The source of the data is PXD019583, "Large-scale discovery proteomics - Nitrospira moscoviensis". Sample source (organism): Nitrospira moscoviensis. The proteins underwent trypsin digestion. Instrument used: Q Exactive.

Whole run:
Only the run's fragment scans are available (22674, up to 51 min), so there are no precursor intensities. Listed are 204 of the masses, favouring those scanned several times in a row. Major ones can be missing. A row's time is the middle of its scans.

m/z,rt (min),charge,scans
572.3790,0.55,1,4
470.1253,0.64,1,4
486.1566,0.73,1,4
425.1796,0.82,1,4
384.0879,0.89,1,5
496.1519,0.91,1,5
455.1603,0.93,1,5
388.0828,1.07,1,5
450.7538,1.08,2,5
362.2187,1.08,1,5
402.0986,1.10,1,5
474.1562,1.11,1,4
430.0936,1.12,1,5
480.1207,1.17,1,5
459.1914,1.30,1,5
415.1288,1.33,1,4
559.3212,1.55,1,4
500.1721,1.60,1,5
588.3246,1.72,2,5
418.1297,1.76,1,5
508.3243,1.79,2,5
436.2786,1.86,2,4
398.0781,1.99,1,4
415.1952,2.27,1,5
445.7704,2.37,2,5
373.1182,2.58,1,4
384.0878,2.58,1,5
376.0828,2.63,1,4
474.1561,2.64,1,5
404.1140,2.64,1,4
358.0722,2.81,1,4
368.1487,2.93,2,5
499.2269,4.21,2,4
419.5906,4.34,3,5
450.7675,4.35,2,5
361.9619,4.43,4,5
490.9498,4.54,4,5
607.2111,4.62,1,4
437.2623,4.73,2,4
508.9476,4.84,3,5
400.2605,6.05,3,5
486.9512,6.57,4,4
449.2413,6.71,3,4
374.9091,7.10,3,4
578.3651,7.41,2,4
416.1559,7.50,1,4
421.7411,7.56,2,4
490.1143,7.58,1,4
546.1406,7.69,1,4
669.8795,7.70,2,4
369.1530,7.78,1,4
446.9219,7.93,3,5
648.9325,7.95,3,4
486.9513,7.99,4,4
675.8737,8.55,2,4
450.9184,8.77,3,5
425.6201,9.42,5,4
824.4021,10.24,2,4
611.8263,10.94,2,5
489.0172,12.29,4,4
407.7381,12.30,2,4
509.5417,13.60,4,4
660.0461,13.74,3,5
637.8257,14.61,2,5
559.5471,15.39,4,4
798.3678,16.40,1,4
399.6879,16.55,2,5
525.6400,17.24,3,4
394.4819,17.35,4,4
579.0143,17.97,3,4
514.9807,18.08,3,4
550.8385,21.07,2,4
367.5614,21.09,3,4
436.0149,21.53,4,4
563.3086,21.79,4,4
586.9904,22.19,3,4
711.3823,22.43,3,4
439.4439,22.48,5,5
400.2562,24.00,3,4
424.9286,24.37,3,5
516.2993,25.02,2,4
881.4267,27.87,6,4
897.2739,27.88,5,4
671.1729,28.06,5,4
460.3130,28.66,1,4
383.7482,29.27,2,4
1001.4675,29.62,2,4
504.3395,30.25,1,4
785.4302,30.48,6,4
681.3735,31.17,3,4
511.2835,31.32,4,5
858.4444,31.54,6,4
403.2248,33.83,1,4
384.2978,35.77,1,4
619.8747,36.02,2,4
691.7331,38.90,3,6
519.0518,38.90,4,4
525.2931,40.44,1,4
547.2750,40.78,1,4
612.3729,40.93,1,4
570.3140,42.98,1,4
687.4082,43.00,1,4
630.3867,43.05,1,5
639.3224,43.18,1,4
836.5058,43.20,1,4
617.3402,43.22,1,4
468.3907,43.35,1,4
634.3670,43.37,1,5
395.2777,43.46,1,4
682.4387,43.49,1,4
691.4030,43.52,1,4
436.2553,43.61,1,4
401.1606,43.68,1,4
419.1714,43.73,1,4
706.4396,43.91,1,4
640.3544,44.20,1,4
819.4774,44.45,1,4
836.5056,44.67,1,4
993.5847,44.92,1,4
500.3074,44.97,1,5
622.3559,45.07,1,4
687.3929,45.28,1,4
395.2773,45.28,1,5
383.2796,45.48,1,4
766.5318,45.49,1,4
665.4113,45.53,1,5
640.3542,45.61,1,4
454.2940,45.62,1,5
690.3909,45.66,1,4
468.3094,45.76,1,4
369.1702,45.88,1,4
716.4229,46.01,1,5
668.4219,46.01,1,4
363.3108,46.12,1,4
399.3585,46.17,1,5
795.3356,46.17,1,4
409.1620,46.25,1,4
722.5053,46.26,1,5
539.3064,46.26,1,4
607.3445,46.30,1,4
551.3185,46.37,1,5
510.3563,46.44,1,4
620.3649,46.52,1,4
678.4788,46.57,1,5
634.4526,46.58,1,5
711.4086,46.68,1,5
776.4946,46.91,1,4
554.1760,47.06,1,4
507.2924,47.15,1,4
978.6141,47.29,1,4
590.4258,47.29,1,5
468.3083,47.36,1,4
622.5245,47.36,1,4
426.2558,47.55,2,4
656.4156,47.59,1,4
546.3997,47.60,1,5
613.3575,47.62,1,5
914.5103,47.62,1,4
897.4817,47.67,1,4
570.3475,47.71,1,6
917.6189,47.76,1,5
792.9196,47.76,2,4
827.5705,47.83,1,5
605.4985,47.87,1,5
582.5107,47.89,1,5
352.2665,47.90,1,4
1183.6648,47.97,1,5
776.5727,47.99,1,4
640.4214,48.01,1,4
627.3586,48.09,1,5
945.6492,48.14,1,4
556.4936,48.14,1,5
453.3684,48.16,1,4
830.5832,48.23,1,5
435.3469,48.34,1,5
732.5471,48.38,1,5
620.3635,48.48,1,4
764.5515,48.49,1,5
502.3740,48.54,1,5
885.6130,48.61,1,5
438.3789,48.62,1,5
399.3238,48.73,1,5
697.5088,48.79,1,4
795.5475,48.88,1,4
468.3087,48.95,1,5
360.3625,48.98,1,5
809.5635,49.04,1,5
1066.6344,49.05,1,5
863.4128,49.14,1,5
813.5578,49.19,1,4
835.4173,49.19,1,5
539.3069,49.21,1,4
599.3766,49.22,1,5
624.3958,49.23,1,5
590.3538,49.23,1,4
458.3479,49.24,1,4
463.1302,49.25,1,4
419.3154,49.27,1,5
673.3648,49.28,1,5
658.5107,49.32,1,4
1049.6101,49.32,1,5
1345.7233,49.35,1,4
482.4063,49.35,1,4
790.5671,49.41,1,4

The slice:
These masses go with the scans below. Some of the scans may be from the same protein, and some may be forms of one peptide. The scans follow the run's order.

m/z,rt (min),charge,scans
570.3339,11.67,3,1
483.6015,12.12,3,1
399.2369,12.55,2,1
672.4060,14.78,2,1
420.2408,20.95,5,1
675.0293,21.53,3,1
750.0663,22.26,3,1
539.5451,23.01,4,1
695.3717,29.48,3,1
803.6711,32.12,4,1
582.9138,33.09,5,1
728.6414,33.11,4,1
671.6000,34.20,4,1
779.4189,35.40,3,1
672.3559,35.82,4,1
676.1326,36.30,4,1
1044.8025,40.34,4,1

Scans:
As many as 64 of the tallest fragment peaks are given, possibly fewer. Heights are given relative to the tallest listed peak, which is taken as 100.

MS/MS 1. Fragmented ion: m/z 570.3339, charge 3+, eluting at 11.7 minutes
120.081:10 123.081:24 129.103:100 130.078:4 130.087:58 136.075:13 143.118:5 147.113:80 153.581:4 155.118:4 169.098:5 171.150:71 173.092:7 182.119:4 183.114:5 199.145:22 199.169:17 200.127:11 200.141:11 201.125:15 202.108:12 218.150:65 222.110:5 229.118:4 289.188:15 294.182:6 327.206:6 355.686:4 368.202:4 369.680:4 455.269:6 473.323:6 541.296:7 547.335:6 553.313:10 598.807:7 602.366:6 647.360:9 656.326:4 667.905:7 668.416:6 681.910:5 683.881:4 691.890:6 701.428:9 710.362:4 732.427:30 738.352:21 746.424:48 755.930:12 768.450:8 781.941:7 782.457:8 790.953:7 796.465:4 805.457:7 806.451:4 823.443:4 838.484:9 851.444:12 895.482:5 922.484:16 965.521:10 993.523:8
Explained peaks: 129.103 y1-H2O | 130.087 y1-NH3 | 147.113 y1 | 169.098 PA internal | 171.150 a2 | 199.145 b2 | 200.141 y2-H2O | 201.125 y2-NH3 | 218.150 y2 | 327.206 b3 | 547.335 b10(2+) | 681.910 b13(2+) | 691.890 y13(2+) | 746.424 b14(2+) | 755.930 y14(2+) | 781.941 b15(2+) | 796.465 y15-H2O(2+) | 805.457 y15(2+)
Match: VVQIRVNGARTPAEAK (90%)
From: Arginine biosynthesis bifunctional protein ArgJ (argJ, A0A0K2GBD1)

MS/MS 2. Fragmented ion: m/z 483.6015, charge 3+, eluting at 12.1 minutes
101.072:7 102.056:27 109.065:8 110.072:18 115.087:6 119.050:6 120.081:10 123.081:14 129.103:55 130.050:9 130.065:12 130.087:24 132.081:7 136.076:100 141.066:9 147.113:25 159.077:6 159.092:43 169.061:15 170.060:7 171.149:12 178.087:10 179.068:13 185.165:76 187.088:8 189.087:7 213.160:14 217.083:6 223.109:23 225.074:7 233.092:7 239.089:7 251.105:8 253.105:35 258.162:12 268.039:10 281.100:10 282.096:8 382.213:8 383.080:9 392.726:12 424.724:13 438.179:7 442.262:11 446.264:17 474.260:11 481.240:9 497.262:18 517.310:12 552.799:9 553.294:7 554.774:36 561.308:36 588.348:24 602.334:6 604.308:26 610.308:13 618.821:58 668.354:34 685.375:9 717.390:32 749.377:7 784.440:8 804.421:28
Explained peaks: 102.056 E immonium | 120.081 F immonium | 129.103 y1-H2O | 130.087 y1-NH3 | 147.113 y1 | 185.165 a2 | 213.160 b2 | 446.264 y7(2+) | 552.799 y9-NH3(2+) | 561.308 y9(2+) | 610.308 y10-NH3(2+) | 618.821 y10(2+) | 668.354 y11(2+)
Match: IVDTEGRVERFK (90%)
From: Large ribosomal subunit protein bL31 (rpmE, A0A0K2G8I7)

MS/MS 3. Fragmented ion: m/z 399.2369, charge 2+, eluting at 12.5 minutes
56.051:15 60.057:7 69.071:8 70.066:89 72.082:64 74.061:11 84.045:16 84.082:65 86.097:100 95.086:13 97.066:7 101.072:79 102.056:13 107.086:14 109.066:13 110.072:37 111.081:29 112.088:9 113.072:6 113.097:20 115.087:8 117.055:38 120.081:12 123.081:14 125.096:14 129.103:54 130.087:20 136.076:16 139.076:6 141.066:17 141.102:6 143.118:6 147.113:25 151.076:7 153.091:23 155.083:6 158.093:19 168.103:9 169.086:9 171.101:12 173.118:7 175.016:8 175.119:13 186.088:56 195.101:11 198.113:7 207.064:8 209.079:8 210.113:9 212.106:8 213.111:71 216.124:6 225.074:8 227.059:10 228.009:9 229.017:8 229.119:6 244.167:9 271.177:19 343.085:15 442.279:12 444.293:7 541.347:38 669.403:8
Explained peaks: 70.066 P immonium | 84.045 Q-NH3 immonium | 86.097 L/I immonium | 101.072 a1 | 112.088 R-NH3 immonium | 158.093 a2 | 175.119 y1 | 186.088 b2 | 271.177 y2-NH3 | 442.279 y4 | 669.403 y7
Match: QGGLPGLR (40%)
From: Formimidoyltransferase-cyclodeaminase (NITMOv2_4516, A0A0K2GIX2), if the peptide is right

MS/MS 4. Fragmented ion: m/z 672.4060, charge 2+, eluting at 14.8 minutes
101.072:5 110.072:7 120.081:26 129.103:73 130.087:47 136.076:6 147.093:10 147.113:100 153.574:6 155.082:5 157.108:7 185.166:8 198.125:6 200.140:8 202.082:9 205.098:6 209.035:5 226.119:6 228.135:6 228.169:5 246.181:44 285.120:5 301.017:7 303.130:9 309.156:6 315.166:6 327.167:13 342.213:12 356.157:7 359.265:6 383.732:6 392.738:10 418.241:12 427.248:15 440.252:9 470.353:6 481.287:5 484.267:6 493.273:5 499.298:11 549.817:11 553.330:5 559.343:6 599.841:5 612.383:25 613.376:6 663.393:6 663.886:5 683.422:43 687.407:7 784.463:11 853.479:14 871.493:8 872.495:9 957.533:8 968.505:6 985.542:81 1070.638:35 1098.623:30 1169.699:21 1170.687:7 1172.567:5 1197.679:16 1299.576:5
Explained peaks: 129.103 y1-H2O | 130.087 y1-NH3 | 147.113 y1 | 200.140 NL-CO internal | 202.082 SN internal | 228.135 NL internal | 228.169 y2-H2O | 246.181 y2 | 285.120 TSN-H2O internal | 303.130 TSN internal | 315.166 SNL internal | 342.213 b7(2+) | 359.265 y3 | 383.732 b8-H2O(2+) | 392.738 b8(2+) | 427.248 b9-H2O(2+) | 481.287 b5-H2O | 484.267 b10-H2O(2+) | 493.273 b10(2+) | 499.298 b5 | 549.817 b11(2+) | 612.383 b6 | 663.393 p-H2O(2+) | 663.886 p-NH3(2+) | 683.422 b7 | 784.463 b8 | 853.479 b9-H2O | 871.493 b9 | 968.505 b10-NH3 | 985.542 b10 | 1098.623 b11 | 1169.699 y12-H2O | 1170.687 y12-NH3 | 1197.679 b12
Match: RVAATIATSNLVK (99%)
From: Arginine biosynthesis bifunctional protein ArgJ (argJ, A0A0K2GBD1)

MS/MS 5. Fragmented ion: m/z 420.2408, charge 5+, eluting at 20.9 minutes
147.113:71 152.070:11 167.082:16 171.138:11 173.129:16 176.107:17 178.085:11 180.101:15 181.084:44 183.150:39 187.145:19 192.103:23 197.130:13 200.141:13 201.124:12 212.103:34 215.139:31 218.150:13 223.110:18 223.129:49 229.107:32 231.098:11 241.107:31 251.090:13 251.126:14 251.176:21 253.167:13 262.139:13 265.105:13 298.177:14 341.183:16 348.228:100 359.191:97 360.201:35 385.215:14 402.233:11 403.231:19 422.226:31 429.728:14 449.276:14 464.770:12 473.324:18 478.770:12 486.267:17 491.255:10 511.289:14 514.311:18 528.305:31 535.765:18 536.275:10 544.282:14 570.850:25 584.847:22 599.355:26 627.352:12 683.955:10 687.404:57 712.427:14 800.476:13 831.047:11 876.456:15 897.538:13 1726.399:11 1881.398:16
Explained peaks: 147.113 y1 | 180.101 y3(2+) | 215.139 a2 | 262.139 y2 | 298.177 PIS internal | 341.183 y3-H2O | 359.191 y3 | 449.276 y8(2+) | 486.267 b8-H2O(2+) | 599.355 a5 | 627.352 b5 | 687.404 y6 | 800.476 y7 | 897.538 y8
Match: IELRDYKAPNPISLKPDK (90%)
From: Trigger factor (tig, A0A0K2G6S9)

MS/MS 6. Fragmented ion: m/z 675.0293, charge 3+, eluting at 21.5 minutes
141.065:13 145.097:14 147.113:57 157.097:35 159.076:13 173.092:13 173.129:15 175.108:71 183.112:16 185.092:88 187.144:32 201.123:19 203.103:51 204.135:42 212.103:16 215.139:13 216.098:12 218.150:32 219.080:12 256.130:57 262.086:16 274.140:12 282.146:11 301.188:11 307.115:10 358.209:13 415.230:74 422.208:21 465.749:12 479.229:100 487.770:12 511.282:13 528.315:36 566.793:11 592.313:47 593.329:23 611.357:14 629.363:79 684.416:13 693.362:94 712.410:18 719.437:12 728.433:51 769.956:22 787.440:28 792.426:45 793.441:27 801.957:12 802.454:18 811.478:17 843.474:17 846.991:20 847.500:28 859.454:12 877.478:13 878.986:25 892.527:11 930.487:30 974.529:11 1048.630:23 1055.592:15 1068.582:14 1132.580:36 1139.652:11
Explained peaks: 145.097 TA-CO internal | 147.113 y1 | 173.092 TA internal | 175.108 a2 | 185.092 b2-H2O | 187.144 TI-CO internal | 201.123 y2-NH3 | 203.103 b2 | 215.139 TI internal | 218.150 y2 | 219.080 AM(ox) internal | 256.130 b3-H2O | 262.086 GGM(ox) internal | 274.140 b3 | 301.188 y3-CH4SO | 358.209 y4-CH4SO | 415.230 y5-CH4SO | 422.208 y4 | 479.229 y5 | 528.315 y6-CH4SO | 566.793 b11(2+) | 592.313 y6 | 629.363 y7-CH4SO | 693.362 y7 | 728.433 y8-CH4SO | 769.956 y16-CH4SO(2+) | 792.426 y8 | 793.441 y16-NH3(2+) | 801.957 y16(2+) | 802.454 y16(2+) isotope | 1068.582 b11-CH4SO | 1132.580 b11
Match: TTAM(ox)TVRIGGQVVTIGGM(ox)AK (99%)
From: Arginine biosynthesis bifunctional protein ArgJ (argJ, A0A0K2GBD1)

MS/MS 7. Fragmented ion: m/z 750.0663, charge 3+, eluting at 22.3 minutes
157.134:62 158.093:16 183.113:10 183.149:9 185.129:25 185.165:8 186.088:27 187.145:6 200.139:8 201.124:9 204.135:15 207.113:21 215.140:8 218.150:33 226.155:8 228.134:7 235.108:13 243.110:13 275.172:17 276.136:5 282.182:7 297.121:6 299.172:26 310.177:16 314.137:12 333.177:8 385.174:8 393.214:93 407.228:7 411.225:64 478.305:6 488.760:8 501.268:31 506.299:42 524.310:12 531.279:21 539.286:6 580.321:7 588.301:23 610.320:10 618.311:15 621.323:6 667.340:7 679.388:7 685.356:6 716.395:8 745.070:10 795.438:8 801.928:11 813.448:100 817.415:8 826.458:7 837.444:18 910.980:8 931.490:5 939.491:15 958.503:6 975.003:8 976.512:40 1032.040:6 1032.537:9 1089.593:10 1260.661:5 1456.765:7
Explained peaks: 157.134 a2 | 185.129 b2 | 200.139 y2-H2O | 201.124 y2-NH3 | 218.150 y2 | 243.110 NAG internal | 276.136 AGF internal | 299.172 b3 | 314.137 PTD internal | 333.177 y3 | 385.174 PTDA internal | 531.279 y5 | 618.311 y6 | 801.928 y15(2+) | 817.415 y8 | 837.444 y16(2+) | 910.980 y17(2+) | 939.491 y18(2+) | 975.003 y19(2+) | 1032.040 y20(2+) | 1032.537 y20(2+) isotope
Match: AINAGFATTNVRTIAQSPTDAK as its M+1 isotope (99%)
From: Sortilin N-terminal domain-containing protein (NITMOv2_0612, A0A0K2G7W5)

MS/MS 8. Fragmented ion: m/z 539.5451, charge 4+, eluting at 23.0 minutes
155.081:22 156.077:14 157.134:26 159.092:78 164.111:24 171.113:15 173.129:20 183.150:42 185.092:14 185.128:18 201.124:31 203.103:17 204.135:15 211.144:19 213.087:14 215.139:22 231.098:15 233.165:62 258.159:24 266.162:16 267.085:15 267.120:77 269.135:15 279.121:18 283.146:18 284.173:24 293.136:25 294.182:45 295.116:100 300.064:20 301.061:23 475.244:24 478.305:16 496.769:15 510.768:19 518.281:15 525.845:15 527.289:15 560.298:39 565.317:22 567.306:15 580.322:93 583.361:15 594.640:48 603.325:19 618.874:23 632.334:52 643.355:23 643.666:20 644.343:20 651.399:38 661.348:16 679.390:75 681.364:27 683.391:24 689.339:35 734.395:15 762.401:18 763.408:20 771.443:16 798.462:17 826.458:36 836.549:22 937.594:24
Explained peaks: 266.162 y2-H2O | 284.173 y2 | 525.845 y9(2+) | 560.298 b5 | 583.361 y10(2+) | 618.874 y11(2+) | 661.348 a6 | 683.391 y12(2+) | 689.339 b6 | 836.549 y7 | 937.594 y8
Match: FGRAQETEADLTGLRLLHK (90%)
From: Putative Peptidase, family M48 (NITMOv2_4560, A0A0K2GJA6)

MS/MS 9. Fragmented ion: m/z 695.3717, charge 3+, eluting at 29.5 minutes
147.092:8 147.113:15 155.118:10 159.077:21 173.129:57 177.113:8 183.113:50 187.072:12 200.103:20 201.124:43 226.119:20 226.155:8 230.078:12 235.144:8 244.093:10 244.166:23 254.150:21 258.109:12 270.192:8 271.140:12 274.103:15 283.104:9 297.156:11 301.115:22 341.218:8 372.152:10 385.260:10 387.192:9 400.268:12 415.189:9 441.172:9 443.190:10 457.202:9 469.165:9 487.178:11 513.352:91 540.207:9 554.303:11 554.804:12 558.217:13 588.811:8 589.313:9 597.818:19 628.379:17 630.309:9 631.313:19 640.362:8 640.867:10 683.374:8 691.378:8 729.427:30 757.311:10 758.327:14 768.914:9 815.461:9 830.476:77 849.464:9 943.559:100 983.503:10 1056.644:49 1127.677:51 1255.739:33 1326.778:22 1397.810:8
Explained peaks: 147.113 y1 | 159.077 SA internal | 173.129 a2 | 183.113 b2-H2O | 187.072 AD internal | 200.103 AQ internal | 201.124 b2 | 226.155 y2-H2O | 230.078 DGG internal | 244.093 ADG internal | 244.166 y2 | 254.150 b3-H2O | 258.109 ADA internal | 270.192 LR internal | 271.140 AAQ internal | 274.103 SAD internal | 301.115 ADGG internal | 387.192 b4 | 400.268 y3 | 513.352 y4 | 628.379 y5 | 729.427 y6 | 758.327 b9 | 830.476 y7 | 849.464 y17(2+) | 943.559 y8 | 1056.644 y9 | 1127.677 y10 | 1255.739 y11 | 1326.778 y12 | 1397.810 y13
Match: LSADGGADAAQAILTTDLRPK (99%)
From: Arginine biosynthesis bifunctional protein ArgJ (argJ, A0A0K2GBD1)

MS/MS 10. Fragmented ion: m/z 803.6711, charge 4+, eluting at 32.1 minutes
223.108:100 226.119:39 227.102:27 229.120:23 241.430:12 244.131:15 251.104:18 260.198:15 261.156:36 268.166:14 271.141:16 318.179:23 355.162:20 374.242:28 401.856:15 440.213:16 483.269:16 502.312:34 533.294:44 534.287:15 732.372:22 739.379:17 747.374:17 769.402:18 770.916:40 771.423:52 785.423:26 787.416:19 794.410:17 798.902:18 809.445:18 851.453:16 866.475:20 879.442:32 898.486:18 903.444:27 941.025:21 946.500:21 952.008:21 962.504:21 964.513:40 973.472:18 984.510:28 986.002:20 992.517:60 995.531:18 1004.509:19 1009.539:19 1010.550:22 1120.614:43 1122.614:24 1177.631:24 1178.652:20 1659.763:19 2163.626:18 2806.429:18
Explained peaks: no ion series assigned
Match: not identified

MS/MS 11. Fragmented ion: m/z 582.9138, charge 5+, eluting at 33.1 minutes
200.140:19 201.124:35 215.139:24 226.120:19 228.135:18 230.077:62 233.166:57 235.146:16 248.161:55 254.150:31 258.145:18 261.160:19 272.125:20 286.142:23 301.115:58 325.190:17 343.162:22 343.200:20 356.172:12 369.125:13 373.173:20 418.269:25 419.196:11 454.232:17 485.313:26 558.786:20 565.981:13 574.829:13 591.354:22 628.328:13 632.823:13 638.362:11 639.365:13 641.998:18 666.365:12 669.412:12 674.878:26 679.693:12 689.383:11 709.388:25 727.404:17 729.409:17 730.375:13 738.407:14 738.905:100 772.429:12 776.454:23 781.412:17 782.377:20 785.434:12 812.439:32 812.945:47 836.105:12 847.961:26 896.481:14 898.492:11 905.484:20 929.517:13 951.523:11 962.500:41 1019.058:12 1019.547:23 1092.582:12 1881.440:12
Explained peaks: 201.124 y4-NH3(2+) | 248.161 y2 | 258.145 SLG internal | 272.125 GDV internal | 286.142 LGD internal | 301.115 NDA internal | 325.190 b4-H2O | 343.162 IND internal | 343.200 b4 | 373.173 SLGD internal | 418.269 y4 | 419.196 GDVF internal | 628.328 b7 | 639.365 y12(2+) | 641.998 y19(3+) | 666.365 y13-NH3(2+) | 674.878 y13(2+) | 679.693 y20(3+) | 709.388 b8-H2O | 727.404 b8 | 738.905 y15(2+) | 776.454 y8 | 812.439 y16(2+) | 812.945 y16(2+) isotope | 847.961 y17(2+) | 896.481 y9-NH3 | 905.484 y18(2+) | 962.500 y19(2+) | 1092.582 y21(2+)
Match: ALASLGDVFINDAFGAAHRAHASTVGITK (99%)
From: Phosphoglycerate kinase (pgk, A0A0K2G913)

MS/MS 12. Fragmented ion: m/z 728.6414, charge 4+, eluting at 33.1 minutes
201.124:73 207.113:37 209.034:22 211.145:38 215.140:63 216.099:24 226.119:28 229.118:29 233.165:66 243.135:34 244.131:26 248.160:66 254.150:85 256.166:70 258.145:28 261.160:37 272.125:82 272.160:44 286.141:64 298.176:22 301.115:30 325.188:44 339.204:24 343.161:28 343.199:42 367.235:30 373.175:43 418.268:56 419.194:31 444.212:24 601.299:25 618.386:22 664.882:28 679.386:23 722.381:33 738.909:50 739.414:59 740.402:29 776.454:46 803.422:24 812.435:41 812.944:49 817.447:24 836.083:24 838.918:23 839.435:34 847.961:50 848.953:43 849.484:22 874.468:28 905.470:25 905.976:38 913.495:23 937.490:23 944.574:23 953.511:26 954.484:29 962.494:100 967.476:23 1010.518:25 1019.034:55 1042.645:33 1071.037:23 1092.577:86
Explained peaks: 201.124 y4-NH3(2+) | 248.160 y2 | 254.150 LAS-H2O internal | 256.166 b3 | 258.145 SLG internal | 272.125 GDV internal | 272.160 LAS internal | 286.141 LGD internal | 301.115 NDA internal | 325.188 b4-H2O | 343.161 IND internal | 343.199 b4 | 373.175 SLGD internal | 418.268 y4 | 419.194 GDVF internal | 618.386 y6 | 738.909 y15(2+) | 739.414 y15(2+) isotope | 776.454 y8 | 803.422 y16-H2O(2+) | 812.435 y16(2+) | 812.944 y16(2+) isotope | 839.435 y17-NH3(2+) | 847.961 y17(2+) | 874.468 b9 | 905.470 y18(2+) | 905.976 y18(2+) isotope | 962.494 y19(2+) | 1010.518 y20-NH3(2+) | 1019.034 y20(2+) | 1092.577 y21(2+)
Match: ALASLGDVFINDAFGAAHRAHASTVGITK as its M+1 isotope (99%)
From: Phosphoglycerate kinase (pgk, A0A0K2G913)

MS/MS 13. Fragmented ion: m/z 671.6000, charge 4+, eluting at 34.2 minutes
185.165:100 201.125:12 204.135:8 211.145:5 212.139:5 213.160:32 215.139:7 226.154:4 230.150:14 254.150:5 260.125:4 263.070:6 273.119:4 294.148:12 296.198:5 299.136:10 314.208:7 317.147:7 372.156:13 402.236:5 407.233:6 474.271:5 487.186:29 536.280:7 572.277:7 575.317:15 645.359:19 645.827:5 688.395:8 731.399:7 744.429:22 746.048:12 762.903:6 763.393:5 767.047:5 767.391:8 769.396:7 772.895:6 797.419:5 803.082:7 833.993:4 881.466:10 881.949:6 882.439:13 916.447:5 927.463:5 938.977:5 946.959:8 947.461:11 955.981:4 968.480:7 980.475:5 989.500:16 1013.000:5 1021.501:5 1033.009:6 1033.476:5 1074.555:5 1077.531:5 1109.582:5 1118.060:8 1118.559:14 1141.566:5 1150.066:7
Explained peaks: 185.165 a2 | 213.160 b2 | 230.150 y2-CH4SO | 260.125 y4-NH3(2+) | 294.148 y2 | 296.198 b3-H2O | 314.208 b3 | 317.147 y5-H2O(2+) | 407.233 y3 | 536.280 y4 | 762.903 y12(2+) | 767.047 y20(3+) | 797.419 b22(3+) | 927.463 y7 | 989.500 y17-CH4SO(2+) | 1013.000 y17-NH3(2+) | 1021.501 y17(2+) | 1074.555 b20(2+) | 1141.566 b12-H2O | 1150.066 y20(2+)
Match: LVTASGITDVSDGRIRDIYDELM(ox)K (90%)
From: Proteasome subunit beta (prcB, A0A0K2GG69)

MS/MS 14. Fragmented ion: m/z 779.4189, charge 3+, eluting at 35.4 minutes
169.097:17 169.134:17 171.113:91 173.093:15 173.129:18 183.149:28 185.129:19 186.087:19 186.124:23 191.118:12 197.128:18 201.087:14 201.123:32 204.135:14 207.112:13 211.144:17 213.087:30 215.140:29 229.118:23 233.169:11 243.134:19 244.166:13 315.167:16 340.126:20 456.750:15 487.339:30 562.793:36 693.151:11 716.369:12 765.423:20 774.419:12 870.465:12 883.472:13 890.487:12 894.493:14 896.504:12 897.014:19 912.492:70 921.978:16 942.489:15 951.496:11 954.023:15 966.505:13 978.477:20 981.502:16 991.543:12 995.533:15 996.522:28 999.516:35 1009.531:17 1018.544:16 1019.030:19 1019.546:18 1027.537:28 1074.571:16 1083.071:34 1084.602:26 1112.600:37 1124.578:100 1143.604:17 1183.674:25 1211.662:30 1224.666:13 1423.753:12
Explained peaks: 169.134 VP-CO internal | 171.113 b2 | 173.129 SL-CO internal | 185.129 AI internal | 197.128 VP internal | 201.123 SL internal | 213.087 PD internal | 229.118 VE internal | 456.750 b8(2+) | 487.339 y4 | 562.793 y9(2+) | 765.423 y6 | 894.493 y7-H2O | 896.504 y15(2+) | 897.014 y15(2+) isotope | 912.492 b8 | 954.023 y16(2+) | 981.502 b9-H2O | 999.516 b9 | 1009.531 y17-H2O(2+) | 1018.544 y17(2+) | 1027.537 y8 | 1074.571 y18-NH3(2+) | 1083.071 y18(2+) | 1084.602 a10 | 1112.600 b10 | 1124.578 y9 | 1183.674 a11 | 1211.662 b11 | 1423.753 b13
Match: AVEEDVIRSLVPDFYDRAIK as its M+1 isotope (99%)
From: Trigger factor (tig, A0A0K2G6S9)

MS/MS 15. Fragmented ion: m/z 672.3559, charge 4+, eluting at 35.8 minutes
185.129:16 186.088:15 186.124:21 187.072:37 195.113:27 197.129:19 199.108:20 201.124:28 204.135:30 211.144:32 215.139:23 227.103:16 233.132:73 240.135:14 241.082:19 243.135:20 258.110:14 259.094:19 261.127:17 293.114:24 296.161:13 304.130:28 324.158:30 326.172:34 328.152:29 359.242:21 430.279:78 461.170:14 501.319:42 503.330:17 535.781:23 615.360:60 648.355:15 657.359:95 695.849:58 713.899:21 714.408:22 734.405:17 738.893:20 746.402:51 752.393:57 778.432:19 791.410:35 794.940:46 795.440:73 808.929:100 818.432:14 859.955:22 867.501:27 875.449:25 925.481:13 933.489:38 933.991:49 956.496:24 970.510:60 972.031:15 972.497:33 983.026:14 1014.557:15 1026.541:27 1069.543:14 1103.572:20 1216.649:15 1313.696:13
Explained peaks: 324.158 PPE internal | 359.242 y3 | 430.279 y4 | 501.319 y5 | 615.360 y6 | 695.849 b11(2+) | 746.402 y7 | 752.393 b12(2+) | 791.410 b7 | 808.929 b13(2+) | 875.449 y8 | 970.510 b16(2+) | 972.497 y9 | 1069.543 y10
Match: YRALTADEWQRLLPPEMNAALAR as its M+1 isotope (99%)
From: Putative Proteasome, alpha subunit (NITMOv2_0804, A0A0K2G8P9)

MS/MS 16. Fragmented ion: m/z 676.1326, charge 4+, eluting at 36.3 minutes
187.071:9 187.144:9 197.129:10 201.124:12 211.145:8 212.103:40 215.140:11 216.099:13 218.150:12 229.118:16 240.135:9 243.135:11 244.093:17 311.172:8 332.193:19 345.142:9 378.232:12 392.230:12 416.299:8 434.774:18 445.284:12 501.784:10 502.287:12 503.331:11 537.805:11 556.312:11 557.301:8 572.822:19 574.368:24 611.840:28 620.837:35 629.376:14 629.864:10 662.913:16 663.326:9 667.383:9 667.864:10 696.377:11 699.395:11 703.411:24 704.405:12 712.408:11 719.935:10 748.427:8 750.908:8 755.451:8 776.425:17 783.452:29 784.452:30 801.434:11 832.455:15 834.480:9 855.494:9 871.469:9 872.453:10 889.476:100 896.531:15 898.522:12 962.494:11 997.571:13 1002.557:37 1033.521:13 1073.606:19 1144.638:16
Explained peaks: 201.124 y2-NH3 | 218.150 y2 | 240.135 b2-H2O | 332.193 y4 | 445.284 y5 | 662.913 y13(2+) | 663.326 b5 | 719.935 y14(2+) | 748.427 a6 | 776.425 b6 | 784.452 y15(2+) | 962.494 b8 | 1033.521 b9
Match: KEIEYLEGAVENPVRPFVAILGGAK as its M+2 isotope (90%)
From: Phosphoglycerate kinase (pgk, A0A0K2G913)

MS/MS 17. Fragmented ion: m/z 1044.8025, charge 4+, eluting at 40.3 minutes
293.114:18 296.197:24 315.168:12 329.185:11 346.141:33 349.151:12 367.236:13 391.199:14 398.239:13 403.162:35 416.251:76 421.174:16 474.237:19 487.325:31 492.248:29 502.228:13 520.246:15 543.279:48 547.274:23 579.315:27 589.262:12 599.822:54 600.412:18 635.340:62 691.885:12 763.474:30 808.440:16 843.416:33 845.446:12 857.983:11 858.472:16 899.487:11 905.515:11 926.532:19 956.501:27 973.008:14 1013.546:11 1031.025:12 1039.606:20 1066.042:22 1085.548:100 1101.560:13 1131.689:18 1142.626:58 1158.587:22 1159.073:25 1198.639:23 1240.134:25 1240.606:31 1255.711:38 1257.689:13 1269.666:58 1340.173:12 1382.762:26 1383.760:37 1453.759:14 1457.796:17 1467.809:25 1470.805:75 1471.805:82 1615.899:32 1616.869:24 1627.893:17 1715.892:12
Explained peaks: 315.168 b6(2+) | 349.151 YNA internal | 391.199 LYN internal | 398.239 y4-H2O | 416.251 y4 | 543.279 b10(2+) | 579.315 y5 | 599.822 b11(2+) | 635.340 b12(2+) | 691.885 b13(2+) | 808.440 y16(2+) | 843.416 b8 | 857.983 y17(2+) | 905.515 y8 | 956.501 b9 | 973.008 y19(2+) | 1013.546 b19-H2O(2+) | 1066.042 y21(2+) | 1085.548 b10 | 1101.560 y22(2+) | 1131.689 y10 | 1158.587 y23(2+) | 1198.639 b11 | 1269.666 b12 | 1340.173 y26(2+) | 1382.762 b13 | 1383.760 y13-NH3 | 1457.796 y14 | 1615.899 y16 | 1715.892 y33(2+)
Match: KGLSENDVLELALLSLYNAADDDVGTGGPDLIRGIYPTAK as its M+2 isotope (85%); alternatively KGLSENDVLELALLSLYN(deam)AADDDVGTGGPDLIRGIYPTAK as its M+1 isotope (10%)
From: Proteasome subunit beta (prcB, A0A0K2GG69)

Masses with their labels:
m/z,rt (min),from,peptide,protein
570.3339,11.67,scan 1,VVQIRVNGARTPAEAK,argJ
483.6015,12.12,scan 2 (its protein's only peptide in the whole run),IVDTEGRVERFK,rpmE (rests on one peptide)
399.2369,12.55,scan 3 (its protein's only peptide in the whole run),QGGLPGLR (only a guess),"Formimidoyltransferase-cyclodeaminase (A0A0K2GIX2), if the peptide is right (rests on one peptide)"
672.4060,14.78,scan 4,RVAATIATSNLVK,argJ
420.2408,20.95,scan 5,IELRDYKAPNPISLKPDK,tig
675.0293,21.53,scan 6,TTAM(ox)TVRIGGQVVTIGGM(ox)AK,argJ
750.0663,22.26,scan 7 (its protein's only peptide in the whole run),AINAGFATTNVRTIAQSPTDAK as its M+1 isotope,Sortilin N-terminal domain-containing protein (A0A0K2G7W5) (rests on one peptide)
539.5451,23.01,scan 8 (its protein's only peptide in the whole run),FGRAQETEADLTGLRLLHK,"Putative Peptidase, family M48 (A0A0K2GJA6) (rests on one peptide)"
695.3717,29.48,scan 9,LSADGGADAAQAILTTDLRPK,argJ
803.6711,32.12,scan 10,unknown,-
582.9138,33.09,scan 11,ALASLGDVFINDAFGAAHRAHASTVGITK,pgk
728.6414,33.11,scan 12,ALASLGDVFINDAFGAAHRAHASTVGITK as its M+1 isotope,pgk
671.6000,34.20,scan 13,LVTASGITDVSDGRIRDIYDELM(ox)K,prcB
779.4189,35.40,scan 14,AVEEDVIRSLVPDFYDRAIK as its M+1 isotope,tig
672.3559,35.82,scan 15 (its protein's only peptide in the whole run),YRALTADEWQRLLPPEMNAALAR as its M+1 isotope,"Putative Proteasome, alpha subunit (A0A0K2G8P9) (rests on one peptide)"
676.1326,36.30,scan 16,KEIEYLEGAVENPVRPFVAILGGAK as its M+2 isotope,pgk
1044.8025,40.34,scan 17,KGLSENDVLELALLSLYNAADDDVGTGGPDLIRGIYPTAK as its M+2 isotope,prcB

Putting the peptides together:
- Scans 1, 4, 6 and 9: 4 peptides of Arginine biosynthesis bifunctional protein ArgJ (argJ, A0A0K2GBD1). These scans cover residues 136-176 and 278-306 of its 401 residues.
- Scans 5 and 14: 2 peptides of Trigger factor (tig, A0A0K2G6S9). These scans cover residues 63-82 and 119-136 of its 440 residues.
- Scans 11, 12 and 16: 2 peptides of Phosphoglycerate kinase (pgk, A0A0K2G913). These scans cover residues 136-164 and 177-201 of its 399 residues.
- Scans 13 and 17: 2 peptides of Proteasome subunit beta (prcB, A0A0K2GG69). These scans cover residues 205-268 of its 275 residues.